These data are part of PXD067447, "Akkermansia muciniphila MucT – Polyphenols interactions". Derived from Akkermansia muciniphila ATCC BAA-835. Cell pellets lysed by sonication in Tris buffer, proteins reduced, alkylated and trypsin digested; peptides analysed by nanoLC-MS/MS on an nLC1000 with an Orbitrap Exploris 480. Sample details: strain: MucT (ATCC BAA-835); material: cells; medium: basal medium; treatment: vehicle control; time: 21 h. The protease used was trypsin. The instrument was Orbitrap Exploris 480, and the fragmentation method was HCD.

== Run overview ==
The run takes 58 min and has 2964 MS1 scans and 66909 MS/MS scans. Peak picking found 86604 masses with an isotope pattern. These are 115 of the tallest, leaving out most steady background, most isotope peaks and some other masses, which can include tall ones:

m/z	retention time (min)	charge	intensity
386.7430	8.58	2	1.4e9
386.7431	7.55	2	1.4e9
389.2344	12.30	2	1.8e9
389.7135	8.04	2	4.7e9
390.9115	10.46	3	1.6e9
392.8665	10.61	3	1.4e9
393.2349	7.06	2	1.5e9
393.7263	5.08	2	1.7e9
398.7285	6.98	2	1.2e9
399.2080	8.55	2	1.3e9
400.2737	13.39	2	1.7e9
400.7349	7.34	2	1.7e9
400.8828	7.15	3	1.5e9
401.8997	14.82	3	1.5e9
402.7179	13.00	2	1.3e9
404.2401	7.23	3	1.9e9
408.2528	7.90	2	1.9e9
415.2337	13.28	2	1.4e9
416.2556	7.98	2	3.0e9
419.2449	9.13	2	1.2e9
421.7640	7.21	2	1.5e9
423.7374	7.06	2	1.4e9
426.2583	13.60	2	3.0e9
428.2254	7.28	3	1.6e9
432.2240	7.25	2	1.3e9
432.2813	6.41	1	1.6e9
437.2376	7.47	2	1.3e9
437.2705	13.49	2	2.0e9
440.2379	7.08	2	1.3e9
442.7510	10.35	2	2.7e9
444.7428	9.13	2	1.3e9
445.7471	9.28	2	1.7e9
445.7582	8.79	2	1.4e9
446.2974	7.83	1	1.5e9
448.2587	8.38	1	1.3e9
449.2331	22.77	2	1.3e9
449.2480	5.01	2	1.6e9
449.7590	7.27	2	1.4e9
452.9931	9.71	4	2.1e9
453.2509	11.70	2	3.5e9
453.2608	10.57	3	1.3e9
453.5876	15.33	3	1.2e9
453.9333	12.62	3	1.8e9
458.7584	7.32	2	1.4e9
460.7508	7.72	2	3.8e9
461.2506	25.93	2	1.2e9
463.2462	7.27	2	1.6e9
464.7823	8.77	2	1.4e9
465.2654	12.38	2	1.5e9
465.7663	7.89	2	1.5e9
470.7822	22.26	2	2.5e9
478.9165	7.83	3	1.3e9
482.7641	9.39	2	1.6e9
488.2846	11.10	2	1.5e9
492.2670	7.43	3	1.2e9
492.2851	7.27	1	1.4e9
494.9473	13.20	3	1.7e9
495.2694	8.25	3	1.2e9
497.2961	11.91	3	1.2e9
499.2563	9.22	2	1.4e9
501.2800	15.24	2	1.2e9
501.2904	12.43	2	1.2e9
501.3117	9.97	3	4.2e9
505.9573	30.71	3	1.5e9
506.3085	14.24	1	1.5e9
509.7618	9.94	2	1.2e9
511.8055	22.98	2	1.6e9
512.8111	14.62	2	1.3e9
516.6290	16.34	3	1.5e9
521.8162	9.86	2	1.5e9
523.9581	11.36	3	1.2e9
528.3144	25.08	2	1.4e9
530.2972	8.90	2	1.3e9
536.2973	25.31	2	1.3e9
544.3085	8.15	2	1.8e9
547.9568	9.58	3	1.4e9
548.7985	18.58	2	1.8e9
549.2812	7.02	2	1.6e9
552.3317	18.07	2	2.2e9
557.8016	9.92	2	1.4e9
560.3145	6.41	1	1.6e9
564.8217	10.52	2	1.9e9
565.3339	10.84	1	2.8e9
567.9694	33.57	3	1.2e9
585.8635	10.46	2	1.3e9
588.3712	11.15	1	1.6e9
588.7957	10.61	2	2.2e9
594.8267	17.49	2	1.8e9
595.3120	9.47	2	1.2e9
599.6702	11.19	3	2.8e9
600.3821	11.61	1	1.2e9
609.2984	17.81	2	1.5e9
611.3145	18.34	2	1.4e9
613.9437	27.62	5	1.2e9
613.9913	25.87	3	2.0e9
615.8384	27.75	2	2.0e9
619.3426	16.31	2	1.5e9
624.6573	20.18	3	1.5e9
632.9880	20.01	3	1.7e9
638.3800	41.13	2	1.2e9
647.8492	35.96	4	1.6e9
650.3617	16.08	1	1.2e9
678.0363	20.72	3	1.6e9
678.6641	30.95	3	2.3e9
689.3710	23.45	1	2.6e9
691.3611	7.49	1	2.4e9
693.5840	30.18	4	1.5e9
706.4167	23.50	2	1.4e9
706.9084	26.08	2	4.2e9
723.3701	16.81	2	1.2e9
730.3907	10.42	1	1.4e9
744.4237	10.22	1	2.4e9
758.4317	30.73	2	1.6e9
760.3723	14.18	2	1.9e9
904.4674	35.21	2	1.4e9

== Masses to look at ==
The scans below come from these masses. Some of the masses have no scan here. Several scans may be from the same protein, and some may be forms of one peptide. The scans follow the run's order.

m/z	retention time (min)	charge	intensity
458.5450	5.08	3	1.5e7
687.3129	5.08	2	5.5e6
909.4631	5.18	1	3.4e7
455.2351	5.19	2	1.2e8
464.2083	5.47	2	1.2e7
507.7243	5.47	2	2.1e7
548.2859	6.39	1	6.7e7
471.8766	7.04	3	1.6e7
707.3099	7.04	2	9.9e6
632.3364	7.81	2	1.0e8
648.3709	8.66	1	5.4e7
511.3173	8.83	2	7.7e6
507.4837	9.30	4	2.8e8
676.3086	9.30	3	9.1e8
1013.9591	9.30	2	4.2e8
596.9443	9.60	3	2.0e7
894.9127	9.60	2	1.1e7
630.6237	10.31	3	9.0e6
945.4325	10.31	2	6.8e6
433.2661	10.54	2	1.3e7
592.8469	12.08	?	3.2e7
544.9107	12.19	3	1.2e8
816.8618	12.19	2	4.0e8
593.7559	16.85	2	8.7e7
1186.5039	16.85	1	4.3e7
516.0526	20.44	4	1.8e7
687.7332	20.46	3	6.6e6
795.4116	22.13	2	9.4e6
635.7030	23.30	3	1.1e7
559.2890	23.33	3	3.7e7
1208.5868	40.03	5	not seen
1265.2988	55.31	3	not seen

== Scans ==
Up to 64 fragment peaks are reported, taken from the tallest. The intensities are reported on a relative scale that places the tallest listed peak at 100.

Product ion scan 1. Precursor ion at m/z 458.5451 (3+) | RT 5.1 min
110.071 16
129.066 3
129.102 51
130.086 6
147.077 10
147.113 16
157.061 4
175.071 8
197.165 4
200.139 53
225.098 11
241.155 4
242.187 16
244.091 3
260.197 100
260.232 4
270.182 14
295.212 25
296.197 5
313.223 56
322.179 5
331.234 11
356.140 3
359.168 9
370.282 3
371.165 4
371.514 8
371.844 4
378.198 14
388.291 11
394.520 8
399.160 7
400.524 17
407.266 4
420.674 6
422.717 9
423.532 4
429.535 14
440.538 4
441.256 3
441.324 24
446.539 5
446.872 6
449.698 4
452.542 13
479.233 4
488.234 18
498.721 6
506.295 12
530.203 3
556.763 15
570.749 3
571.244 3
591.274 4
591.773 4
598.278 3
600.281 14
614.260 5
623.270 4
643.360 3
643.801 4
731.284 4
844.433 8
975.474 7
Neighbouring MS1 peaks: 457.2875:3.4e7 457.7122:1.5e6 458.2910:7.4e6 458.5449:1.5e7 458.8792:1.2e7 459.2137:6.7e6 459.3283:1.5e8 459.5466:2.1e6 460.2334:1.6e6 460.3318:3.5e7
Interpreted peaks:
* 110.071 = H immonium
* 129.102 = y1-H2O
* 130.086 = y1-NH3
* 147.077 = a2
* 147.113 = y1
* 157.061 = b2-H2O
* 175.071 = b2
* 244.091 = b3-H2O
* 322.179 = y6++
* 356.140 = SHM internal
* 371.165 = a4
* 371.514 = y11+++
* 378.198 = y4
* 399.160 = b4
* 400.524 = y12+++
* 422.717 = y9++
* 429.535 = y13+++
* 452.542 = precursor-H2O+++
* 479.233 = y10-H2O++
* 488.234 = y10++
* 498.721 = b10++
* 506.295 = y5
* 530.203 = b5
* 556.763 = y11++
* 570.749 = b12++
* 591.274 = y12-H2O++
* 591.773 = y12-NH3++
* 600.281 = y12++
* 614.260 = b13++
* 643.360 = y6
* 643.801 = y13++
* 731.284 = b8
* 844.433 = y9
* 975.474 = y10
Likeliest peptide: SSSHMGGSHKGSSK
P(correct): 99%
Source protein: Uncharacterized protein (CXT95_01455, A0A2N8IXS5)

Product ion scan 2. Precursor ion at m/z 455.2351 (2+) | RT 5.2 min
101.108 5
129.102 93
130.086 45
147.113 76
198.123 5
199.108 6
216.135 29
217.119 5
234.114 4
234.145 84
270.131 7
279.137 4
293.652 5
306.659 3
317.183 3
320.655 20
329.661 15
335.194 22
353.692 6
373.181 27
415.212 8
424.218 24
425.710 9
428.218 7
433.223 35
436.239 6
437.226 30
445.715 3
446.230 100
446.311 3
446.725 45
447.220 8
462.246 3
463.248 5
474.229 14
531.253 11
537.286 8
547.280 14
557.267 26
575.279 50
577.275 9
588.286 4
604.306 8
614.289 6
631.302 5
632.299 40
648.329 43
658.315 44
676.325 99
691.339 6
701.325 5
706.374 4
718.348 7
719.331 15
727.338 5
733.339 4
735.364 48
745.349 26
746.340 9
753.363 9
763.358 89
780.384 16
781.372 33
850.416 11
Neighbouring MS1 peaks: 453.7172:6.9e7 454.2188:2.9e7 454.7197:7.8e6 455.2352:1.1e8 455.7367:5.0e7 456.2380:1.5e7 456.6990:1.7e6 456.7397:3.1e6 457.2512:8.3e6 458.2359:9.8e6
Interpreted peaks:
* 101.108 = K immonium
* 129.102 = y1-H2O
* 130.086 = y1-NH3
* 147.113 = y1
* 216.135 = y2-H2O
* 217.119 = y2-NH3
* 234.145 = y2
* 279.137 = b5-H2O++
* 317.183 = y3-H2O
* 329.661 = b6-H2O++
* 335.194 = y3
* 373.181 = b3
* 436.239 = y4
* 446.230 = precursor-H2O++
* 446.725 = precursor-NH3++
* 474.229 = b4
* 537.286 = y5
* 547.280 = a5
* 557.267 = b5-H2O
* 575.279 = b5
* 648.329 = a6
* 658.315 = b6-H2O
* 676.325 = b6
* 735.364 = a7
* 745.349 = b7-H2O
* 753.363 = y7
* 763.358 = b7
Likeliest peptide: RSETTTSK
P(correct): 99%
Source protein: Uncharacterized protein (CXT95_01455, A0A2N8IXS5)

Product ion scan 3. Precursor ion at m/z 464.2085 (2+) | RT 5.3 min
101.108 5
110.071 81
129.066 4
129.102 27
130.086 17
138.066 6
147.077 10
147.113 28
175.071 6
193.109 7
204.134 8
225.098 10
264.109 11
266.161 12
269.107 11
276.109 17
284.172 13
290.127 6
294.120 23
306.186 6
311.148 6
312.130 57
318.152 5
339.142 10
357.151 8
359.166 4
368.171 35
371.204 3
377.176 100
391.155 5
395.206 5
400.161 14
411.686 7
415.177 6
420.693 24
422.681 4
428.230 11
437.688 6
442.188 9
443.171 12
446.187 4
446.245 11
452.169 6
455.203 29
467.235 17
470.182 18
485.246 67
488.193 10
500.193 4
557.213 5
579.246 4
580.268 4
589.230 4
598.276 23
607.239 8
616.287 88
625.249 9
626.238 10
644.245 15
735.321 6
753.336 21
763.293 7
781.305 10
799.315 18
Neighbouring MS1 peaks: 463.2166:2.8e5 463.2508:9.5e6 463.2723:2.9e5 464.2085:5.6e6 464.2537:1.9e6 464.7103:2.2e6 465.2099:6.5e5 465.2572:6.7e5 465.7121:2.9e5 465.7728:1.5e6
Relative to scan 1, the neutral mass is about 446.21 Da lighter. The peaks in common include scan 1's b2 and y1. Shifted by that mass, divided by the ion's charge: that scan's b13++ to 391.155 (b8++ here), y12++ to 377.176 (y7++ here), y13++ to 420.693 (y8++ here).
Interpreted peaks:
* 101.108 = K immonium
* 110.071 = H immonium
* 129.102 = y1-H2O
* 130.086 = y1-NH3
* 147.077 = a2
* 147.113 = y1
* 175.071 = b2
* 225.098 = SH internal
* 266.161 = y2-H2O
* 269.107 = HM internal
* 284.172 = y2
* 294.120 = b3-H2O
* 312.130 = b3
* 339.142 = GGSH internal
* 368.171 = y7-H2O++
* 371.204 = y3
* 377.176 = y7++
* 391.155 = b8++
* 411.686 = y8-H2O++
* 415.177 = a4
* 420.693 = y8++
* 428.230 = y4
* 443.171 = b4
* 455.203 = precursor-H2O++
* 467.235 = y5-H2O
* 485.246 = y5
* 500.193 = b5
* 557.213 = b6
* 598.276 = y6-H2O
* 616.287 = y6
* 626.238 = b7-H2O
* 644.245 = b7
* 763.293 = b8-H2O
* 781.305 = b8
Likeliest peptide: SSHMGGSHK
P(correct): 99%
Source protein: Uncharacterized protein (CXT95_01455, A0A2N8IXS5)

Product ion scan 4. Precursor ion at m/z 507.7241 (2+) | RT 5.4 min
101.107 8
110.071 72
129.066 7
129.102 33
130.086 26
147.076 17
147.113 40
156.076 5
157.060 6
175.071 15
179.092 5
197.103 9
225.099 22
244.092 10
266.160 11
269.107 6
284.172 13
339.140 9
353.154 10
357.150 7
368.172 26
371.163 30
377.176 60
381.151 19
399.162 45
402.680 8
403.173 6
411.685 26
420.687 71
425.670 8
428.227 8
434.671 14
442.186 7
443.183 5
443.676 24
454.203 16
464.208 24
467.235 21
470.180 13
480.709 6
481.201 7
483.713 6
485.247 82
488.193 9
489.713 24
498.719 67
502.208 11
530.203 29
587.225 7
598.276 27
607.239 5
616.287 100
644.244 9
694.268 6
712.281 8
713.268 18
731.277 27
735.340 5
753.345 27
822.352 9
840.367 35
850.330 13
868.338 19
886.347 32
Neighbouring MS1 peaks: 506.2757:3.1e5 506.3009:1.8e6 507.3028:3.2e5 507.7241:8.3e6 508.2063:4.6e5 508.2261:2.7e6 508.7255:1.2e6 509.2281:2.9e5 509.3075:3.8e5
Against scan 3, the neutral mass is about 87.03 Da heavier. The two peak together, so the shorter may have broken off the longer in the ion source. Shared peaks include scan 3's b2, y1, y2, y4, y5, y6 and y7++. Shifted by that mass: scan 3's b3 to 399.162 (b4 here), b4 to 530.203 (b5 here), b5 to 587.225 (b6 here), b6 to 644.244 (b7 here), b7 to 731.277 (b8 here).
Interpreted peaks:
* 101.107 = K immonium
* 110.071 = H immonium
* 129.102 = y1-H2O
* 130.086 = y1-NH3
* 147.076 = a2
* 147.113 = y1
* 157.060 = b2-H2O
* 175.071 = b2
* 197.103 = SH-CO internal
* 225.099 = SH internal
* 244.092 = b3-H2O
* 266.160 = y2-H2O
* 269.107 = HM internal
* 284.172 = y2
* 339.140 = GGSH internal
* 368.172 = y7-H2O++
* 377.176 = y7++
* 381.151 = b4-H2O
* 399.162 = b4
* 411.685 = y8-H2O++
* 425.670 = b9-H2O++
* 428.227 = y4
* 434.671 = b9++
* 464.208 = y9++
* 467.235 = y5-H2O
* 485.247 = y5
* 498.719 = precursor-H2O++
* 502.208 = a5
* 530.203 = b5
* 587.225 = b6
* 598.276 = y6-H2O
* 616.287 = y6
* 644.244 = b7
* 713.268 = b8-H2O
* 731.277 = b8
* 735.340 = y7-H2O
* 753.345 = y7
* 850.330 = b9-H2O
* 868.338 = b9
Likeliest peptide: SSSHMGGSHK
P(correct): 99%
Source protein: Uncharacterized protein (CXT95_01455, A0A2N8IXS5)

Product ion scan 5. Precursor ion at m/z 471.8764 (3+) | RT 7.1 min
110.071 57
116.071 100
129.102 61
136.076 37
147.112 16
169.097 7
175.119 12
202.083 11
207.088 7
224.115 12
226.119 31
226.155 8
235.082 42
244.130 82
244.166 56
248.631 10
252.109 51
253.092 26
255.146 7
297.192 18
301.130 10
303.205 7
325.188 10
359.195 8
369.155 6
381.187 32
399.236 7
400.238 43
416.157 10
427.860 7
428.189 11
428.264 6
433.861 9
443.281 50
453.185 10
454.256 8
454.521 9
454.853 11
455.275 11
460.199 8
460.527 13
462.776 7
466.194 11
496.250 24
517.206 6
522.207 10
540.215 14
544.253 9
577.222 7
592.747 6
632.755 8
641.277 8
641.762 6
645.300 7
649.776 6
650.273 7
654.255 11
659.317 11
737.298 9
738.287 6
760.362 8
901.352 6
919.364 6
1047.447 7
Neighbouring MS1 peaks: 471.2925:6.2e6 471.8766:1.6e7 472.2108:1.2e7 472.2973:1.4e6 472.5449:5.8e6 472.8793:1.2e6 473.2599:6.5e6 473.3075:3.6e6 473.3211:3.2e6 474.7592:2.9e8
Interpreted peaks:
* 110.071 = H immonium
* 116.071 = y1
* 136.076 = Y immonium
* 202.083 = SN internal
* 224.115 = a2
* 226.155 = y2-H2O
* 235.082 = b2-NH3
* 244.130 = DK internal
* 244.166 = y2
* 248.631 = y4++
* 252.109 = b2
* 253.092 = HD internal
* 301.130 = YH internal
* 359.195 = y3
* 369.155 = b7-H2O++
* 381.187 = HDK internal
* 416.157 = YHD internal
* 433.861 = y11+++
* 453.185 = b4
* 466.194 = precursor-NH3+++
* 496.250 = y4
* 517.206 = TYHD internal
* 522.207 = b5-H2O
* 540.215 = b5
* 544.253 = YHDK internal
* 577.222 = b10-NH3++
* 641.277 = b11-NH3++
* 649.776 = b11++
* 650.273 = b11++ isotope
* 654.255 = b6
* 659.317 = y5
* 737.298 = b7-H2O
* 738.287 = b7-NH3
* 760.362 = y6
* 901.352 = b8-NH3
Likeliest peptide: NHSNSNTYHDKP
P(correct): 99%
Source protein: Ribosomal RNA small subunit methyltransferase A (rsmA, B2UR67)

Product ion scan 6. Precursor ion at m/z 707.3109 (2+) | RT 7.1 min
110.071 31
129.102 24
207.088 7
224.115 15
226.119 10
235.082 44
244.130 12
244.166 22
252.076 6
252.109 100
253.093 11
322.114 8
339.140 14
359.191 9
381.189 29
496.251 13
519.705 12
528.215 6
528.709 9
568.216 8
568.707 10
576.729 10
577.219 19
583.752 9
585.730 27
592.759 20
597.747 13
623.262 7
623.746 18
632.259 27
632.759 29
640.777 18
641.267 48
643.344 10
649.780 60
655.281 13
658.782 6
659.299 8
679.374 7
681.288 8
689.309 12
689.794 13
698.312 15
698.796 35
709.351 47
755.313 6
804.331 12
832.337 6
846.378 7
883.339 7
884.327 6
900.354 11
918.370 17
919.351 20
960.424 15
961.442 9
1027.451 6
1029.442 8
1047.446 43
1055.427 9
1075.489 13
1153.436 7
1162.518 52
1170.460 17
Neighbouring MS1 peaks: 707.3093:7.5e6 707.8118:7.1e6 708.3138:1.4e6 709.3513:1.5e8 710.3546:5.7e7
The same neutral mass as scan 5, at another charge and at about the same time. The peaks in common include that scan's b2, b11++, y2, y3 and y4.
Interpreted peaks:
* 110.071 = H immonium
* 224.115 = a2
* 235.082 = b2-NH3
* 244.130 = DK internal
* 244.166 = y2
* 252.109 = b2
* 253.093 = HD internal
* 322.114 = b3-NH3
* 339.140 = b3
* 359.191 = y3
* 381.189 = HDK internal
* 496.251 = y4
* 519.705 = b9-NH3++
* 528.215 = b9++
* 576.729 = b10-H2O++
* 577.219 = b10-NH3++
* 585.730 = b10++
* 640.777 = b11-H2O++
* 641.267 = b11-NH3++
* 649.780 = b11++
* 698.312 = precursor-H2O++
* 698.796 = precursor-NH3++
* 755.313 = b7
* 900.354 = b8-H2O
* 918.370 = b8
* 961.442 = y8
* 1055.427 = b9
* 1075.489 = y9
* 1153.436 = b10-NH3
* 1162.518 = y10
* 1170.460 = b10
Likeliest peptide: NHSNSNTYHDKP
P(correct): 99%
Source protein: Ribosomal RNA small subunit methyltransferase A (rsmA, B2UR67)

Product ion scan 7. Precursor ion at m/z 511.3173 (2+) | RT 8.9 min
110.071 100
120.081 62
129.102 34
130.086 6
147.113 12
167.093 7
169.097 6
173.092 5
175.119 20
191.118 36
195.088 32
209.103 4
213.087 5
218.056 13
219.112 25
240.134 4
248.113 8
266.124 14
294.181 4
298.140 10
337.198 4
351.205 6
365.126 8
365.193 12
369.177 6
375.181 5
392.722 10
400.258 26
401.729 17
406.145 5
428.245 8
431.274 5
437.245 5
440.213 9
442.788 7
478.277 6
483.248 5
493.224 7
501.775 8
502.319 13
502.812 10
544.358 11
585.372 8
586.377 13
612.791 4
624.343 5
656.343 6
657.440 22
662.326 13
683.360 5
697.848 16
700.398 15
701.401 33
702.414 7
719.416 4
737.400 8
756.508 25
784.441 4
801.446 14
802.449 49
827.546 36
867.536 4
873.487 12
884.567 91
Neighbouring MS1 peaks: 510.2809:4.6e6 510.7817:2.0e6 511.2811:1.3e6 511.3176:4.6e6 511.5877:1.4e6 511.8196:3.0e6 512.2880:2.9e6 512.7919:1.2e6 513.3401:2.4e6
Interpreted peaks:
* 110.071 = H immonium
* 167.093 = a2
* 175.119 = y1
* 195.088 = b2
* 248.113 = b3-H2O
* 266.124 = b3
* 337.198 = a4
* 351.205 = b7-H2O++
* 365.193 = b4
* 431.274 = y3
* 442.788 = y8++
* 478.277 = b5
* 544.358 = y4
* 657.440 = y5
* 719.416 = b7
* 756.508 = y6
* 827.546 = y7
* 867.536 = y8-NH3
* 884.567 = y8
Likeliest peptide: HGAVLLQKR
P(correct): 99%
Source protein: Ribosomal RNA small subunit methyltransferase A (rsmA, B2UR67)

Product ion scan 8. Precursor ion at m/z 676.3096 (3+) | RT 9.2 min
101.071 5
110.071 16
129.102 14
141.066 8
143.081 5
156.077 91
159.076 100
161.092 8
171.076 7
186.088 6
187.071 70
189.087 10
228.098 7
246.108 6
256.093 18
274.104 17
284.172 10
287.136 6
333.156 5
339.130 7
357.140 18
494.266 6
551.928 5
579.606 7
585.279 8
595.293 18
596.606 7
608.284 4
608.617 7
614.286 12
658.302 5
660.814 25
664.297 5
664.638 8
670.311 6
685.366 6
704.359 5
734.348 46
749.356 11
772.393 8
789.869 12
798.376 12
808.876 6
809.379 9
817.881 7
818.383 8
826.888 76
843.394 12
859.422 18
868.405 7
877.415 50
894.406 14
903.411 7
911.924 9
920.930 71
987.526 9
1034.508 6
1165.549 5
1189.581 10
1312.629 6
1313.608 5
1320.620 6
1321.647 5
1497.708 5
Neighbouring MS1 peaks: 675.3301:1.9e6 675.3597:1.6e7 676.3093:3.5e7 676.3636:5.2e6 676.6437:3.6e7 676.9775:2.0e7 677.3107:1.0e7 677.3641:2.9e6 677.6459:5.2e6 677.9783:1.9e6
Interpreted peaks:
* 101.071 = Q immonium
* 110.071 = H immonium
* 156.077 = y1
* 159.076 = a2
* 161.092 = ST-CO internal
* 171.076 = ST-H2O internal
* 186.088 = GQ internal
* 187.071 = b2
* 189.087 = ST internal
* 246.108 = a3
* 256.093 = b3-H2O
* 274.104 = b3
* 284.172 = y2
* 287.136 = TGQ internal
* 333.156 = GQF internal
* 357.140 = b4-H2O
* 494.266 = y9++
* 585.279 = y16+++
* 595.293 = y11++
* 614.286 = y17+++
* 660.814 = y12++
* 670.311 = precursor-H2O+++
* 685.366 = y6
* 734.348 = y13++
* 772.393 = y7
* 789.869 = y14-NH3++
* 798.376 = y14++
* 817.881 = y15-H2O++
* 818.383 = y15-H2O++ isotope
* 826.888 = y15++
* 859.422 = y8
* 868.405 = y16-H2O++
* 877.415 = y16++
* 911.924 = y17-H2O++
* 920.930 = y17++
* 987.526 = y9
* 1189.581 = y11
* 1320.620 = y12
Likeliest peptide: DASTGQFMSDKSSGSKEKH
P(correct): 99%
Source protein: Uncharacterized protein (CXT95_01455, A0A2N8IXS5)

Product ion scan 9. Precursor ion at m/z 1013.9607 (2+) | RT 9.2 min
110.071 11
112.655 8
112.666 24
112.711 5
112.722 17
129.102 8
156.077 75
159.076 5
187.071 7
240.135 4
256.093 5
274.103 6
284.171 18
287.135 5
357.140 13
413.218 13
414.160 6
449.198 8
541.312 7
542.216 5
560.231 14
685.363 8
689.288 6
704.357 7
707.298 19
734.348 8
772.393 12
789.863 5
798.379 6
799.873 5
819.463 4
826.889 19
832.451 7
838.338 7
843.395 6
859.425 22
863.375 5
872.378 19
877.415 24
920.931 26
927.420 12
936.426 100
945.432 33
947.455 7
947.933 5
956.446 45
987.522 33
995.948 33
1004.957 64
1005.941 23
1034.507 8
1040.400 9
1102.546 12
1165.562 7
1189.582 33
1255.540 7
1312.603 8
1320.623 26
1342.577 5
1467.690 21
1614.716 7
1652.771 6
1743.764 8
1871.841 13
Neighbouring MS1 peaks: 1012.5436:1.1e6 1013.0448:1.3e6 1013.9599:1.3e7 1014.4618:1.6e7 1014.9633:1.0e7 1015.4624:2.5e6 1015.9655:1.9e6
Same neutral mass as scan 8, at another charge and at about the same time. Shared peaks include scan 8's y9, y11, y12, y13++, y14++, y15++, y16++ and y17++.
Interpreted peaks:
* 110.071 = H immonium
* 156.077 = y1
* 159.076 = a2
* 187.071 = b2
* 256.093 = b3-H2O
* 274.103 = b3
* 284.171 = y2
* 287.135 = TGQ internal
* 357.140 = b4-H2O
* 413.218 = y3
* 414.160 = b5-H2O
* 541.312 = y4
* 542.216 = b6-H2O
* 560.231 = b6
* 685.363 = y6
* 689.288 = b7-H2O
* 707.298 = b7
* 734.348 = y13++
* 772.393 = y7
* 789.863 = y14-NH3++
* 798.379 = y14++
* 826.889 = y15++
* 838.338 = b8
* 859.425 = y8
* 863.375 = b17-H2O++
* 872.378 = b17++
* 877.415 = y16++
* 920.931 = y17++
* 927.420 = b18-H2O++
* 936.426 = b18++
* 947.933 = y18-NH3++
* 956.446 = y18++
* 987.522 = y9
* 1004.957 = precursor-H2O++
* 1040.400 = b10
* 1102.546 = y10
* 1189.582 = y11
* 1320.623 = y12
* 1467.690 = y13
* 1614.716 = b16
* 1652.771 = y15
* 1743.764 = b17
* 1871.841 = b18
Likeliest peptide: DASTGQFMSDKSSGSKEKH
P(correct): 99%
Source protein: Uncharacterized protein (CXT95_01455, A0A2N8IXS5)

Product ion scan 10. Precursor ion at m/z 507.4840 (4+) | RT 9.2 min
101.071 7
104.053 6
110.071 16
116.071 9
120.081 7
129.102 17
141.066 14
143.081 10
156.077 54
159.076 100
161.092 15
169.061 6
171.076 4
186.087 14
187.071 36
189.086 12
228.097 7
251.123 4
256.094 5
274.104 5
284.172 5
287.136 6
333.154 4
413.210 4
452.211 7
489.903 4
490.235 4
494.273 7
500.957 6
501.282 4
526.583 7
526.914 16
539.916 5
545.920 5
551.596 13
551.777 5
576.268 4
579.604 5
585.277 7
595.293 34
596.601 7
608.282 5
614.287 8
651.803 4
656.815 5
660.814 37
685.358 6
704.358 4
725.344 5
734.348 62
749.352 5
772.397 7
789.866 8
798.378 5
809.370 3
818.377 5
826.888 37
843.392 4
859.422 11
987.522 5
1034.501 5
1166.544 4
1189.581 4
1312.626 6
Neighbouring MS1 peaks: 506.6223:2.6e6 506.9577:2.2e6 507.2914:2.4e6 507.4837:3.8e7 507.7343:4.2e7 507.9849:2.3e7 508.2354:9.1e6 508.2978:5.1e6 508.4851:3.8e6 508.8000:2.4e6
The same neutral mass as scan 9, at another charge and at about the same time. Recurring here: scan 9's y6, y7, y8, y9, y11, y13++, y14++ and y15++.
Interpreted peaks:
* 101.071 = Q immonium
* 104.053 = M immonium
* 110.071 = H immonium
* 120.081 = F immonium
* 156.077 = y1
* 159.076 = a2
* 161.092 = ST-CO internal
* 169.061 = b2-H2O
* 171.076 = ST-H2O internal
* 186.087 = GQ internal
* 187.071 = b2
* 189.086 = ST internal
* 256.094 = b3-H2O
* 274.104 = b3
* 284.172 = y2
* 287.136 = TGQ internal
* 333.154 = GQF internal
* 413.210 = y3
* 489.903 = y13+++
* 490.235 = y13+++ isotope
* 551.596 = y15+++
* 551.777 = y10++
* 585.277 = y16+++
* 595.293 = y11++
* 614.287 = y17+++
* 651.803 = y12-H2O++
* 660.814 = y12++
* 685.358 = y6
* 725.344 = y13-H2O++
* 734.348 = y13++
* 772.397 = y7
* 789.866 = y14-NH3++
* 798.378 = y14++
* 818.377 = y15-NH3++
* 826.888 = y15++
* 859.422 = y8
* 987.522 = y9
* 1189.581 = y11
Likeliest peptide: DASTGQFMSDKSSGSKEKH
P(correct): 99%
Source protein: Uncharacterized protein (CXT95_01455, A0A2N8IXS5)

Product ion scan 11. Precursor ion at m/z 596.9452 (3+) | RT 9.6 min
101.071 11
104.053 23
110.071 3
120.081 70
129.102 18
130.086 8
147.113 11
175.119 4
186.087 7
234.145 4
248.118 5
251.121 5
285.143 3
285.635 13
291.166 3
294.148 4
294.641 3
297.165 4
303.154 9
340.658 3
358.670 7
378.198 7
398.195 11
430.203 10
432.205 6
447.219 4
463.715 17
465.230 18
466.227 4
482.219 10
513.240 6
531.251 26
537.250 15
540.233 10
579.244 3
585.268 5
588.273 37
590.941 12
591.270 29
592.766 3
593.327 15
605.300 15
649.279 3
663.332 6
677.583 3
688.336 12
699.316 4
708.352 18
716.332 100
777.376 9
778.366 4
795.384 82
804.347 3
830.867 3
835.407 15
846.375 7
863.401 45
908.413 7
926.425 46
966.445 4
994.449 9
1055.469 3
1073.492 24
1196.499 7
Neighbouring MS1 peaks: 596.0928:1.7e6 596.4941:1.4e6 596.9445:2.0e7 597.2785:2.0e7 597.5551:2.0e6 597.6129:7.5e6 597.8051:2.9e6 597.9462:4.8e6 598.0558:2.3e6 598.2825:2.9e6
Interpreted peaks:
* 101.071 = Q immonium
* 104.053 = M immonium
* 120.081 = F immonium
* 129.102 = y1-H2O
* 130.086 = y1-NH3
* 147.113 = y1
* 186.087 = GQ internal
* 234.145 = y2
* 285.635 = b6-H2O++
* 291.166 = y3
* 294.641 = b6++
* 297.165 = y6++
* 358.670 = b7++
* 378.198 = y4
* 398.195 = y8++
* 430.203 = b4
* 432.205 = b8++
* 447.219 = y5-H2O
* 463.715 = y9++
* 465.230 = y5
* 513.240 = b5-H2O
* 531.251 = b5
* 537.250 = y10++
* 588.273 = b6
* 590.941 = precursor-H2O+++
* 591.270 = precursor-NH3+++
* 592.766 = y11-NH3++
* 593.327 = y6
* 688.336 = a7
* 708.352 = y7
* 716.332 = b7
* 777.376 = y8-H2O
* 795.384 = y8
* 835.407 = a8
* 846.375 = b8-NH3
* 863.401 = b8
* 908.413 = y9-H2O
* 926.425 = y9
* 966.445 = a9
* 994.449 = b9
* 1073.492 = y10
* 1196.499 = b11
Likeliest peptide: RDASTGQFMSDKSSGSK
P(correct): 99%
Source protein: Uncharacterized protein (CXT95_01455, A0A2N8IXS5)

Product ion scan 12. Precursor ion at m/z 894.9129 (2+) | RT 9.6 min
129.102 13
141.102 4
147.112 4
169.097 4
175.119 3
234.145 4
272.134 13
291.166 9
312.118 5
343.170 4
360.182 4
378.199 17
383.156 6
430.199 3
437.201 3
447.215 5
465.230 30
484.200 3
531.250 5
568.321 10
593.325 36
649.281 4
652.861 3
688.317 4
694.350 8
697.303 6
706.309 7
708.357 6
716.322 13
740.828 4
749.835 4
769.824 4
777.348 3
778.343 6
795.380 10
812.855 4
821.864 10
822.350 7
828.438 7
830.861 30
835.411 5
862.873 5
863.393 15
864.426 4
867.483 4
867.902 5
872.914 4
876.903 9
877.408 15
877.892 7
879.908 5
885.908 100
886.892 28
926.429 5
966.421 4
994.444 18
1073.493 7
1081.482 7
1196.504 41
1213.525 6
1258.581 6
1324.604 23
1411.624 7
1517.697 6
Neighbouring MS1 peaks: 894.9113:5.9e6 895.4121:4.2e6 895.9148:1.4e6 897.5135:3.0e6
The same neutral mass as scan 11, at another charge and at about the same time. Shared peaks include scan 11's y3, y4, y5, y6, y7, y8, y9 and y10.
Interpreted peaks:
* 129.102 = y1-H2O
* 147.112 = y1
* 234.145 = y2
* 272.134 = b2
* 291.166 = y3
* 343.170 = b3
* 360.182 = y4-H2O
* 378.199 = y4
* 430.199 = b4
* 447.215 = y5-H2O
* 465.230 = y5
* 531.250 = b5
* 593.325 = y6
* 697.303 = b13-H2O++
* 706.309 = b13++
* 708.357 = y7
* 716.322 = b7
* 740.828 = b14-H2O++
* 749.835 = b14++
* 769.824 = b15-NH3++
* 778.343 = b15++
* 795.380 = y8
* 812.855 = b16-H2O++
* 821.864 = b16++
* 835.411 = a8
* 863.393 = b8
* 885.908 = precursor-H2O++
* 926.429 = y9
* 994.444 = b9
* 1073.493 = y10
* 1081.482 = b10
* 1196.504 = b11
* 1258.581 = y12
* 1324.604 = b12
* 1411.624 = b13
* 1517.697 = y15
Likeliest peptide: RDASTGQFMSDKSSGSK
P(correct): 99%
Source protein: Uncharacterized protein (CXT95_01455, A0A2N8IXS5)

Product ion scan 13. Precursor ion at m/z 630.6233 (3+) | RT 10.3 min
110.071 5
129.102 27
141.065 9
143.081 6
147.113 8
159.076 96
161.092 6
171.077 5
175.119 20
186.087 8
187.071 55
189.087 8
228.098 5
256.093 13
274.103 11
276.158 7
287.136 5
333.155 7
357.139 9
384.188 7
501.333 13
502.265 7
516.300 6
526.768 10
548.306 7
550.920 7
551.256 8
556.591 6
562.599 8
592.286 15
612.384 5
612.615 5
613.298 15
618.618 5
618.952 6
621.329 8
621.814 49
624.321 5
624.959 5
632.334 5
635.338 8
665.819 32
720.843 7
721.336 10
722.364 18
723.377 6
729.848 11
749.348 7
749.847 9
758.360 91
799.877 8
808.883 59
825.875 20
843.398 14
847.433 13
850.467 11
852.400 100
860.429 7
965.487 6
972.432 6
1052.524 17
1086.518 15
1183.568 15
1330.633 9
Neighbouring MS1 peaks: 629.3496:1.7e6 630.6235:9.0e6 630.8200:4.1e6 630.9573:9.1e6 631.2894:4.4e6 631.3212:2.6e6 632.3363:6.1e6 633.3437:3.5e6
Against scan 9, the neutral mass is about 137.06 Da lighter. The peaks in common include scan 9's b2 and b3. Shifted by that mass: that scan's y2 to 147.113 (y1 here), y3 to 276.158 (y2 here), y6 to 548.306 (y5 here), y7 to 635.338 (y6 here), y8 to 722.364 (y7 here).
Interpreted peaks:
* 129.102 = y1-H2O
* 147.113 = y1
* 159.076 = a2
* 161.092 = ST-CO internal
* 171.077 = ST-H2O internal
* 186.087 = GQ internal
* 187.071 = b2
* 189.087 = ST internal
* 256.093 = b3-H2O
* 274.103 = b3
* 276.158 = y2
* 287.136 = TGQ internal
* 333.155 = GQF internal
* 357.139 = b4-H2O
* 526.768 = y10++
* 548.306 = y5
* 592.286 = y11++
* 635.338 = y6
* 665.819 = y12++
* 720.843 = y13-H2O++
* 721.336 = y13-NH3++
* 722.364 = y7
* 729.848 = y13++
* 749.348 = y14-H2O++
* 749.847 = y14-NH3++
* 758.360 = y14++
* 799.877 = y15-H2O++
* 808.883 = y15++
* 843.398 = y16-H2O++
* 850.467 = y8
* 852.400 = y16++
* 965.487 = y9
* 1052.524 = y10
* 1183.568 = y11
* 1330.633 = y12
Likeliest peptide: DASTGQFMSDKSSGSKEK
P(correct): 99%
Source protein: Uncharacterized protein (CXT95_01455, A0A2N8IXS5)

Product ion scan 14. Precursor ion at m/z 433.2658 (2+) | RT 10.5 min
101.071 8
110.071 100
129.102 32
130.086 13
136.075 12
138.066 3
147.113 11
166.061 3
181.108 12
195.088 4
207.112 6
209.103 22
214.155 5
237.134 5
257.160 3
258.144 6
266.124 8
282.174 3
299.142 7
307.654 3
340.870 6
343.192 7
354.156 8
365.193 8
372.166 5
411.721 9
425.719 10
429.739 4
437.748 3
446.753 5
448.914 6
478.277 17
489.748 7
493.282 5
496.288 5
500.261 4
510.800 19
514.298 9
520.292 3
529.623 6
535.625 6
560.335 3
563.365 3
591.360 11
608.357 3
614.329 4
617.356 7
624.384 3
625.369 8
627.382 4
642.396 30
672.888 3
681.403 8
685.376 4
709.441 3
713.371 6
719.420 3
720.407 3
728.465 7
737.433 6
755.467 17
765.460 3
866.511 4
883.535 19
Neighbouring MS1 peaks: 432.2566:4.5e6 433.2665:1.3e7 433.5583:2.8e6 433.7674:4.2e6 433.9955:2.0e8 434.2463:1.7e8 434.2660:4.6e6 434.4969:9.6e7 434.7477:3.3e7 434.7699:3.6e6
Compared with scan 7, this peptide measures about 156.10 Da lighter. Recurring here: that scan's b2, b3, b4, b5 and b7. Moved by the same mass: that scan's y8 to 728.465 (y7 here).
Interpreted peaks:
* 101.071 = Q immonium
* 110.071 = H immonium
* 129.102 = y1-H2O
* 130.086 = y1-NH3
* 147.113 = y1
* 195.088 = b2
* 257.160 = y2-H2O
* 258.144 = y2-NH3
* 266.124 = b3
* 365.193 = b4
* 478.277 = b5
* 563.365 = a6
* 591.360 = b6
* 719.420 = b7
* 728.465 = y7
Likeliest peptide: HGAVLLQK
P(correct): 99%
Source protein: Ribosomal RNA small subunit methyltransferase A (rsmA, B2UR67)
Looks chimeric with: HAYKNVHQIPRLEK, charge 4, m/z 434.00; its peaks: b2 209.103, b3 372.166, b4 500.261, y5 642.396, b6 713.371, y7 883.535

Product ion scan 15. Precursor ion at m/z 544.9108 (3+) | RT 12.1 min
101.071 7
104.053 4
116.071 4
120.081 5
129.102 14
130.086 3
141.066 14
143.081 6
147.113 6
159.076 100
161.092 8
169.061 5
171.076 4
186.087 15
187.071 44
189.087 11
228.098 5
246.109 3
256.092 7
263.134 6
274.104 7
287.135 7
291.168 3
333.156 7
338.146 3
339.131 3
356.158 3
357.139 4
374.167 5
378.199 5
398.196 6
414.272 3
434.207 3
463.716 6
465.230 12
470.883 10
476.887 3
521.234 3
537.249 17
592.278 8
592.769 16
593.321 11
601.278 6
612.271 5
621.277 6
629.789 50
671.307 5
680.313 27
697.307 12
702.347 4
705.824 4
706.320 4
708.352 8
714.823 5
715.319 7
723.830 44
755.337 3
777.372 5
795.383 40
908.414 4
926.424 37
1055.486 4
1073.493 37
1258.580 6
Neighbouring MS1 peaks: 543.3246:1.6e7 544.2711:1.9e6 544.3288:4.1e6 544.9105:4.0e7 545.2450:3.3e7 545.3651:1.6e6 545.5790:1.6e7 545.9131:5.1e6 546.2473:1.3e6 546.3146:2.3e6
Relative to scan 12, this peptide measures about 156.10 Da lighter. The peaks in common include scan 12's y4, y5, y6, y7, y8, y9, y10 and y12. Moved by the same mass: that scan's b3 to 187.071 (b2 here), b4 to 274.104 (b3 here).
Interpreted peaks:
* 101.071 = Q immonium
* 104.053 = M immonium
* 120.081 = F immonium
* 129.102 = y1-H2O
* 130.086 = y1-NH3
* 147.113 = y1
* 159.076 = a2
* 161.092 = ST-CO internal
* 169.061 = b2-H2O
* 171.076 = ST-H2O internal
* 186.087 = GQ internal
* 187.071 = b2
* 189.087 = ST internal
* 246.109 = a3
* 256.092 = b3-H2O
* 274.104 = b3
* 287.135 = TGQ internal
* 291.168 = y3
* 333.156 = GQF internal
* 357.139 = b4-H2O
* 374.167 = STGQ internal
* 378.199 = y4
* 398.196 = y8++
* 434.207 = TGQF internal
* 463.716 = y9++
* 465.230 = y5
* 537.249 = y10++
* 592.278 = y11-H2O++
* 592.769 = y11-NH3++
* 593.321 = y6
* 601.278 = y11++
* 621.277 = y12-NH3++
* 629.789 = y12++
* 671.307 = y13-H2O++
* 680.313 = y13++
* 708.352 = y7
* 714.823 = y14-H2O++
* 715.319 = y14-NH3++
* 723.830 = y14++
* 777.372 = y8-H2O
* 795.383 = y8
* 908.414 = y9-H2O
* 926.424 = y9
* 1055.486 = y10-H2O
* 1073.493 = y10
* 1258.580 = y12
Likeliest peptide: DASTGQFMSDKSSGSK
P(correct): 99%
Source protein: Uncharacterized protein (CXT95_01455, A0A2N8IXS5)

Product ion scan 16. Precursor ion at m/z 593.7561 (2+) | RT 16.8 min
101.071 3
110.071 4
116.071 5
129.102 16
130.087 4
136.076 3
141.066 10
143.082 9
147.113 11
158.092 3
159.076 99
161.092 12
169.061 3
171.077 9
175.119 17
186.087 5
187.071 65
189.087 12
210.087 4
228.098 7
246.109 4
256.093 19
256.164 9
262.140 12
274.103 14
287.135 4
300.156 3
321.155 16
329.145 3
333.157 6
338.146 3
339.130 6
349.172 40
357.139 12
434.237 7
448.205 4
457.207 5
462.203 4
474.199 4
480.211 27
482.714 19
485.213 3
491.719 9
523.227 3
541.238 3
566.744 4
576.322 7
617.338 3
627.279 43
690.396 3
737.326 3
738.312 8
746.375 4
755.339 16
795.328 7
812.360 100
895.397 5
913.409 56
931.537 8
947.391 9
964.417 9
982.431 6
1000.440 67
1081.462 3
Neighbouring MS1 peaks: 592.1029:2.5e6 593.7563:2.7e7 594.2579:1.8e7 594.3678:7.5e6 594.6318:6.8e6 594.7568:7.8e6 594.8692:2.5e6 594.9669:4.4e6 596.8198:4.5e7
Relative to scan 15, this peptide measures about 446.21 Da lighter. The peaks in common include that scan's b2, b3 and y1. Shifted by that mass: scan 15's y7 to 262.140 (y2 here), y8 to 349.172 (y3 here), y9 to 480.211 (y4 here), y10 to 627.279 (y5 here), y12 to 812.360 (y7 here).
Interpreted peaks:
* 101.071 = Q immonium
* 129.102 = y1-H2O
* 130.087 = y1-NH3
* 147.113 = y1
* 158.092 = GQ-CO internal
* 159.076 = a2
* 161.092 = ST-CO internal
* 169.061 = b2-H2O
* 171.077 = ST-H2O internal
* 186.087 = GQ internal
* 187.071 = b2
* 189.087 = ST internal
* 246.109 = a3
* 256.093 = b3-H2O
* 262.140 = y2
* 274.103 = b3
* 287.135 = TGQ internal
* 333.157 = GQF internal
* 349.172 = y3
* 357.139 = b4-H2O
* 448.205 = y8-H2O++
* 457.207 = y8++
* 462.203 = y4-H2O
* 480.211 = y4
* 491.719 = y9-H2O++
* 627.279 = y5
* 737.326 = y6-H2O
* 738.312 = y6-NH3
* 755.339 = y6
* 795.328 = y7-NH3
* 812.360 = y7
* 895.397 = y8-H2O
* 913.409 = y8
* 982.431 = y9-H2O
* 1000.440 = y9
Likeliest peptide: DASTGQFMSDK
P(correct): 99%
Source protein: Uncharacterized protein (CXT95_01455, A0A2N8IXS5)

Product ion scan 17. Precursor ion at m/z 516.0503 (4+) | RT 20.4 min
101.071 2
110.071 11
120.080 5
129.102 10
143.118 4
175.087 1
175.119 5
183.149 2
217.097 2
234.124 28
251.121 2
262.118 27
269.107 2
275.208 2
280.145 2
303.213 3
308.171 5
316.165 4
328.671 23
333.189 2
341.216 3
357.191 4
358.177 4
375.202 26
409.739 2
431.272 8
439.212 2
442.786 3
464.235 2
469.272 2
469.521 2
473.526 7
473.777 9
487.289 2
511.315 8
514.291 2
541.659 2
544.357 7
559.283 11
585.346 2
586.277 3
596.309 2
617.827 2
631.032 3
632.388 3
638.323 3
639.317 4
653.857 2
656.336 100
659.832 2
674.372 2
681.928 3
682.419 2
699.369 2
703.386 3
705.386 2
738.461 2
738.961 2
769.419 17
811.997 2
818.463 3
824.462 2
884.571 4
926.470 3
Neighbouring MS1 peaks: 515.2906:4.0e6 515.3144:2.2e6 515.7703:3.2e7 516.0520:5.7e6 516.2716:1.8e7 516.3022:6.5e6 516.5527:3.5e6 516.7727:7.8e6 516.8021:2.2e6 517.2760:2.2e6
Relative to scan 7, the neutral mass is about 1039.55 Da heavier. Recurring here: scan 7's y1, y3, y4, y8 and y8++.
Interpreted peaks:
* 101.071 = Q immonium
* 110.071 = H immonium
* 120.080 = F immonium
* 143.118 = a2
* 175.119 = y1
* 303.213 = y2
* 308.171 = b3
* 341.216 = y9+++
* 431.272 = y3
* 439.212 = b4
* 442.786 = y8++
* 473.526 = y16++++
* 473.777 = y16++++ isotope
* 511.315 = y9++
* 541.659 = y14+++
* 544.357 = y4
* 585.346 = y15+++
* 586.277 = b5
* 617.827 = b11++
* 631.032 = y16+++
* 632.388 = y11++
* 681.928 = y12++
* 699.369 = b6
* 738.461 = y13++
* 738.961 = y13++ isotope
* 811.997 = y14++
* 884.571 = y8
Likeliest peptide: AVHMFLVNKHGAVLLQKR
P(correct): 90%
Source protein: Ribosomal RNA small subunit methyltransferase A (rsmA, B2UR67)
Looks chimeric with: NFLPPESAR, charge 2, m/z 515.77; its peaks: b2 262.118, y3 333.189, b3 375.202, y5 559.283, y6 656.336, y7 769.419

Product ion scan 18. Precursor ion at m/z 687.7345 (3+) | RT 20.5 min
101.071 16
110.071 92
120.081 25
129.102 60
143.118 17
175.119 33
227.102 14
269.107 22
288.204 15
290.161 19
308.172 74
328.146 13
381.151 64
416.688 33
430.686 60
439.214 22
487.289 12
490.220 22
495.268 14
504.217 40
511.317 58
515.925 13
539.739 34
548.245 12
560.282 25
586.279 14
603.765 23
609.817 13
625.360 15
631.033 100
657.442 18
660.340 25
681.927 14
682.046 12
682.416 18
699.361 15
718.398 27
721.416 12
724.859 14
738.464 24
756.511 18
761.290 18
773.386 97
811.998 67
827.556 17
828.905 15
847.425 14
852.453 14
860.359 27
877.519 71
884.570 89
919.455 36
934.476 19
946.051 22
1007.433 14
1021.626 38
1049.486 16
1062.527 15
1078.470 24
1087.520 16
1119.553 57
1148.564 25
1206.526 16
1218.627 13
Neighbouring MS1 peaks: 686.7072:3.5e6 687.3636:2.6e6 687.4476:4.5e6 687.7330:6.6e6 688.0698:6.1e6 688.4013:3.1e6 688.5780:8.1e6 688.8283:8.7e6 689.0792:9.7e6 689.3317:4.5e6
Same neutral mass as scan 17, at another charge and at about the same time. Recurring here: that scan's b6, y1, y8, y9++, y12++, y13++, y14++ and y16+++.
Interpreted peaks:
* 101.071 = Q immonium
* 110.071 = H immonium
* 120.081 = F immonium
* 143.118 = a2
* 175.119 = y1
* 290.161 = b3-H2O
* 308.172 = b3
* 439.214 = b4
* 511.317 = y9++
* 586.279 = b5
* 631.033 = y16+++
* 657.442 = y5
* 681.927 = y12++
* 699.361 = b6
* 738.464 = y13++
* 756.511 = y6
* 811.998 = y14++
* 827.556 = y7
* 877.519 = y15++
* 884.570 = y8
* 946.051 = y16++
* 1021.626 = y9
Likeliest peptide: AVHMFLVNKHGAVLLQKR
P(correct): 99%
Source protein: Ribosomal RNA small subunit methyltransferase A (rsmA, B2UR67)
Looks chimeric with: HEQHGGDVFAQPETVGGASEGPFNKR, charge 4, m/z 688.58; its peaks: y6 718.398, y8 934.476, b9 1007.433, b10 1078.470, y11 1119.553, b11 1206.526, y12 1218.627

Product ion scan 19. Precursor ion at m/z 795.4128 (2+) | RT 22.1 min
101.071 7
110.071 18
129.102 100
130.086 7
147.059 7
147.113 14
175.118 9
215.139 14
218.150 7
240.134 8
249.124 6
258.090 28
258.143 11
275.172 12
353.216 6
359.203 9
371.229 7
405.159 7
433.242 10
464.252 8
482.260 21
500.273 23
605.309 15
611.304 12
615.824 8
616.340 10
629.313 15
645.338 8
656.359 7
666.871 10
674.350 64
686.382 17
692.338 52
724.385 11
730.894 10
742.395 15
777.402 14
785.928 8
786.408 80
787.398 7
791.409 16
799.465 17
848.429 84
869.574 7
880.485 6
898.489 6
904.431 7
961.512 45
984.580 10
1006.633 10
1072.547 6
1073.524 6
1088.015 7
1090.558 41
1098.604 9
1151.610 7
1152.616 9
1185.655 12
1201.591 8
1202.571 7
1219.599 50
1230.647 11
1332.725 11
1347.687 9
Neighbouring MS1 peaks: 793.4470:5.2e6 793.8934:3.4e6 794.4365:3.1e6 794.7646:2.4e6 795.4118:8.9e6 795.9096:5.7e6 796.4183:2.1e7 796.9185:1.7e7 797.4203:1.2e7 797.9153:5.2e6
Interpreted peaks:
* 101.071 = Q immonium
* 129.102 = y1-H2O
* 130.086 = y1-NH3
* 147.113 = y1
* 215.139 = a2
* 258.143 = y2-NH3
* 275.172 = y2
* 353.216 = b3-H2O
* 371.229 = b3
* 482.260 = b4-H2O
* 500.273 = b4
* 605.309 = y6
* 611.304 = b5-H2O
* 629.313 = b5
* 674.350 = y13++
* 692.338 = y7
* 724.385 = b6-H2O
* 730.894 = y14++
* 742.395 = b6
* 786.408 = precursor-H2O++
* 791.409 = y8
* 848.429 = y9
* 880.485 = b8-H2O
* 898.489 = b8
* 961.512 = y10
* 1072.547 = y11-H2O
* 1073.524 = y11-NH3
* 1090.558 = y11
* 1201.591 = y12-H2O
* 1202.571 = b12
* 1219.599 = y12
* 1347.687 = y13
Likeliest peptide: ELKEELGVSGCGLQK
P(correct): 99%
Source protein: Ribosomal RNA small subunit methyltransferase A (rsmA, B2UR67)

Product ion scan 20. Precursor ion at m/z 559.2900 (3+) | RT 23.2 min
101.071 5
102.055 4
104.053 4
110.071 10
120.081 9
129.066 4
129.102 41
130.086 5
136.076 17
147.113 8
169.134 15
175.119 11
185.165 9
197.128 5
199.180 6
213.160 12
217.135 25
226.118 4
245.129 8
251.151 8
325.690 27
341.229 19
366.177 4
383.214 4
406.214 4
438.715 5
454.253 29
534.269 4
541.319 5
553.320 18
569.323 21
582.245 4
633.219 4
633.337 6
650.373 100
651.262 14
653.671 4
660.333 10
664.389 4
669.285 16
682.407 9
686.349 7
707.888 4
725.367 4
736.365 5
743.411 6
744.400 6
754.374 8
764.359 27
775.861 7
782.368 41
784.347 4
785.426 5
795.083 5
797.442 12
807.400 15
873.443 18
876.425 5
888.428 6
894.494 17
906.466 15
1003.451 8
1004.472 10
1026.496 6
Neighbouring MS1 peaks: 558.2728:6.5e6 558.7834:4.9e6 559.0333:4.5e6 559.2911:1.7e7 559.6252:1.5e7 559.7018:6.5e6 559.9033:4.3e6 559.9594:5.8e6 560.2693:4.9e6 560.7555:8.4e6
Interpreted peaks:
* 102.055 = E immonium
* 110.071 = H immonium
* 120.081 = F immonium
* 169.134 = PV-CO internal
* 175.119 = y1
* 197.128 = PV internal
* 217.135 = PF-CO internal
* 245.129 = PF internal
* 251.151 = b2
* 325.690 = y6++
* 366.177 = b3
* 383.214 = y3
* 454.253 = y4
* 553.320 = y5
* 650.373 = y6
* 669.285 = b6
* 754.374 = a7
* 764.359 = b7-H2O
* 782.368 = b7
* 797.442 = y7
* 894.494 = y8
* 1026.496 = b9
Likeliest peptide: LHDESSLPFPVAAHR
P(correct): 99%
Source protein: phosphoglycolate phosphatase (Amuc_0179, B2ULX9)
Looks chimeric with: RAIPMIYNKMDHEVQGAMK, charge 4, m/z 558.78; its peaks: y1 147.113, b3 341.229, y4 406.214, y5 534.269, b5 569.323, y6 633.337, b6 682.407

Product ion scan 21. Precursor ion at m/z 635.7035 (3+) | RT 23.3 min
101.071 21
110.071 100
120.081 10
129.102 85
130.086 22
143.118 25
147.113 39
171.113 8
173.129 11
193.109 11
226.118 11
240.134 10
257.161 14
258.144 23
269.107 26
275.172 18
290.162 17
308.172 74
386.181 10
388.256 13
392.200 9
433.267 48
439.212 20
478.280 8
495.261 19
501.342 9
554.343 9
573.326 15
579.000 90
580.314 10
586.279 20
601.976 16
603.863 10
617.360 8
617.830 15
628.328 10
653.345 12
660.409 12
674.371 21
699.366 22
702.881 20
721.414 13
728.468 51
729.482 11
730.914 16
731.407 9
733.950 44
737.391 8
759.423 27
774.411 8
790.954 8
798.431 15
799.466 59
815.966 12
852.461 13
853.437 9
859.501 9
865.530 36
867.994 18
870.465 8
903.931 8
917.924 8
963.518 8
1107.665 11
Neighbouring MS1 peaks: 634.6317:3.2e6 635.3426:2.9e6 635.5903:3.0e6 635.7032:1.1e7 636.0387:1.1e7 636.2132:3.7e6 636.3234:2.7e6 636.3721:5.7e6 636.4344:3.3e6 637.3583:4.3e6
Against scan 17, the neutral mass is about 156.08 Da lighter. The peaks in common include scan 17's b3, b4, b5, b6 and b11++. Shifted by that mass, divided by the ion's charge: that scan's y9++ to 433.267 (y8++ here), y11++ to 554.343 (y10++ here), y13++ to 660.409 (y12++ here), y14++ to 733.950 (y13++ here), y16+++ to 579.000 (y15+++ here).
Interpreted peaks:
* 101.071 = Q immonium
* 110.071 = H immonium
* 120.081 = F immonium
* 129.102 = y1-H2O
* 130.086 = y1-NH3
* 143.118 = a2
* 147.113 = y1
* 171.113 = b2
* 257.161 = y2-H2O
* 258.144 = y2-NH3
* 269.107 = HM internal
* 275.172 = y2
* 290.162 = b3-H2O
* 308.172 = b3
* 388.256 = y3
* 392.200 = MFL internal
* 433.267 = y8++
* 439.212 = b4
* 501.342 = y4
* 554.343 = y10++
* 579.000 = y15+++
* 580.314 = b10-H2O++
* 586.279 = b5
* 603.863 = y11++
* 617.830 = b11++
* 653.345 = b12++
* 660.409 = y12++
* 699.366 = b6
* 702.881 = b13++
* 728.468 = y7
* 733.950 = y13++
* 759.423 = b14++
* 790.954 = y14-NH3++
* 798.431 = b7
* 799.466 = y14++
* 815.966 = b15++
* 865.530 = y8
* 867.994 = y15++
* 1107.665 = y10
Likeliest peptide: AVHMFLVNKHGAVLLQK
P(correct): 99%
Source protein: Ribosomal RNA small subunit methyltransferase A (rsmA, B2UR67)

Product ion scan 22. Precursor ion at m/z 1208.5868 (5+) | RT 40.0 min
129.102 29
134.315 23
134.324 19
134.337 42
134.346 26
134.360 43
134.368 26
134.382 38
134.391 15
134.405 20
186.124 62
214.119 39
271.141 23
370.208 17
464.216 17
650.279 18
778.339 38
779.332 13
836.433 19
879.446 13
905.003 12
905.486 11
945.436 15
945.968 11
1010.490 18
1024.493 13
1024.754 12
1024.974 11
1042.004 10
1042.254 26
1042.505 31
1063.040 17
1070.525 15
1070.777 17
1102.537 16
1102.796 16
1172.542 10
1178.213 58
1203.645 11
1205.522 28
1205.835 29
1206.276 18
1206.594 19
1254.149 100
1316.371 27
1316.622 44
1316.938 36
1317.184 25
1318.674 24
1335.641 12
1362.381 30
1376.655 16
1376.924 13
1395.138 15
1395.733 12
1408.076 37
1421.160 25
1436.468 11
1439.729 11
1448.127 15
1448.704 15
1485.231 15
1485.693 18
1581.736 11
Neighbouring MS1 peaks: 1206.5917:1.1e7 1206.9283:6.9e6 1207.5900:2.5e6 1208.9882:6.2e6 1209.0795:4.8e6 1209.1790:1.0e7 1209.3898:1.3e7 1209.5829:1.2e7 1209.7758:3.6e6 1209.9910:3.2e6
Interpreted peaks: -
Likeliest peptide: unassigned

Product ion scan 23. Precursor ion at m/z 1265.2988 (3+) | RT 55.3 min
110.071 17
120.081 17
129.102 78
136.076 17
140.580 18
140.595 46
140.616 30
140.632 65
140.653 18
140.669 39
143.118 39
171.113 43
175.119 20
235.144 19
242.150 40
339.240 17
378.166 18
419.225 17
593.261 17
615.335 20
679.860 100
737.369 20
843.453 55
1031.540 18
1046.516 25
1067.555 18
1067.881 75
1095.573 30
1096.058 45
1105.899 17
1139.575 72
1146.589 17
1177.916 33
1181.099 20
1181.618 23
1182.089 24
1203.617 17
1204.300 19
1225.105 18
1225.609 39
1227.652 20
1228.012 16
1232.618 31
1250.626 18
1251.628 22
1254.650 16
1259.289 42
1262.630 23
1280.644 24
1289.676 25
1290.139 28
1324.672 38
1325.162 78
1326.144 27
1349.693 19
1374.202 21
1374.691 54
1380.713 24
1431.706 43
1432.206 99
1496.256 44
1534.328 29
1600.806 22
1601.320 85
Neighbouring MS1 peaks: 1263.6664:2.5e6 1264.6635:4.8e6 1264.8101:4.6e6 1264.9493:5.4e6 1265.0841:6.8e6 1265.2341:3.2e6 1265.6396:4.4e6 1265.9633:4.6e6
Interpreted peaks:
* 120.081 = F immonium
* 136.076 = Y immonium
* 175.119 = y1
* 235.144 = a2
* 339.240 = PLK internal
* 378.166 = b3
* 593.261 = b5
* 615.335 = y11++
* 679.860 = y12++
* 737.369 = y13++
* 843.453 = y15++
* 1046.516 = b9
* 1095.573 = y19++
* 1139.575 = y31+++
* 1177.916 = y32+++
* 1225.105 = y22++
* 1225.609 = y22++ isotope
* 1259.289 = precursor-H2O+++
* 1325.162 = y24++
* 1374.691 = y25++
* 1432.206 = y26++
* 1496.256 = y27++
* 1601.320 = y29++
Likeliest peptide: VYDTNPLKDVAQ[Deamidated]SGDELFDIVDELNQVTGQGTRR
P(correct): 25%
Not ruled out: VYDTNPLKDVAQSGDELFDIVDELNQVTGQGTRR picked at isotope +1 - 10%; none of these - 65%
A deamidated peptide is hard to tell from a heavier isotope of the unmodified one.
Source protein: Ribosomal RNA small subunit methyltransferase A (rsmA, B2UR67), if the peptide is right

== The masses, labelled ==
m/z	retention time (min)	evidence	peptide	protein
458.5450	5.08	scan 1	SSSHMGGSHKGSSK	Uncharacterized protein (A0A2N8IXS5)
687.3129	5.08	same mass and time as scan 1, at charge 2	SSSHMGGSHKGSSK	Uncharacterized protein (A0A2N8IXS5)
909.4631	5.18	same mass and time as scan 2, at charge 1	RSETTTSK	Uncharacterized protein (A0A2N8IXS5)
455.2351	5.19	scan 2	RSETTTSK	Uncharacterized protein (A0A2N8IXS5)
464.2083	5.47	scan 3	SSHMGGSHK	Uncharacterized protein (A0A2N8IXS5)
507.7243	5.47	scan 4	SSSHMGGSHK	Uncharacterized protein (A0A2N8IXS5)
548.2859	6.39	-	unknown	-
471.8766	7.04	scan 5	NHSNSNTYHDKP	rsmA
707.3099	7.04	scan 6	NHSNSNTYHDKP	rsmA
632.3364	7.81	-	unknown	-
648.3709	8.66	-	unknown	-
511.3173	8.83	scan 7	HGAVLLQKR	rsmA
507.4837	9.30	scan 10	DASTGQFMSDKSSGSKEKH	Uncharacterized protein (A0A2N8IXS5)
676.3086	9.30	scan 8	DASTGQFMSDKSSGSKEKH	Uncharacterized protein (A0A2N8IXS5)
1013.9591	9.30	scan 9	DASTGQFMSDKSSGSKEKH	Uncharacterized protein (A0A2N8IXS5)
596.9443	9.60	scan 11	RDASTGQFMSDKSSGSK	Uncharacterized protein (A0A2N8IXS5)
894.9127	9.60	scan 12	RDASTGQFMSDKSSGSK	Uncharacterized protein (A0A2N8IXS5)
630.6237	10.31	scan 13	DASTGQFMSDKSSGSKEK	Uncharacterized protein (A0A2N8IXS5)
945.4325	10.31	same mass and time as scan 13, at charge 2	DASTGQFMSDKSSGSKEK	Uncharacterized protein (A0A2N8IXS5)
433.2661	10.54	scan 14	HGAVLLQK	rsmA
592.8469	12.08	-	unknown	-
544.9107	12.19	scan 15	DASTGQFMSDKSSGSK	Uncharacterized protein (A0A2N8IXS5)
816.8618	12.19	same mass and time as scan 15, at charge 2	DASTGQFMSDKSSGSK	Uncharacterized protein (A0A2N8IXS5)
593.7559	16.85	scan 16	DASTGQFMSDK	Uncharacterized protein (A0A2N8IXS5)
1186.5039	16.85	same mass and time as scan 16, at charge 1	DASTGQFMSDK	Uncharacterized protein (A0A2N8IXS5)
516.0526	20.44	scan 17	AVHMFLVNKHGAVLLQKR	rsmA
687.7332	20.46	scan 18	AVHMFLVNKHGAVLLQKR	rsmA
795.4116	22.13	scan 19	ELKEELGVSGCGLQK	rsmA
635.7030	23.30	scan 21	AVHMFLVNKHGAVLLQK	rsmA
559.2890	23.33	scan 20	LHDESSLPFPVAAHR	phosphoglycolate phosphatase (B2ULX9)
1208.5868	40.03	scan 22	unknown	-
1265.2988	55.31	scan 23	VYDTNPLKDVAQ[Deamidated]SGDELFDIVDELNQVTGQGTRR (only a guess)	rsmA, if the peptide is right

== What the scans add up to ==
- Scans 1, 2, 3, 4, 8, 9, 10, 11, 12, 13, 15 and 16: 9 peptides of Uncharacterized protein (CXT95_01455, A0A2N8IXS5). These scans cover residues 16-29, 31-38 and 45-64 of its 64 residues.
- Scans 5, 6, 7, 14, 17, 18, 19 and 21: 6 peptides of Ribosomal RNA small subunit methyltransferase A (rsmA, B2UR67). These scans cover residues 312-329, 361-375 and 448-459 of its 459 residues. Scan 23 may belong here too.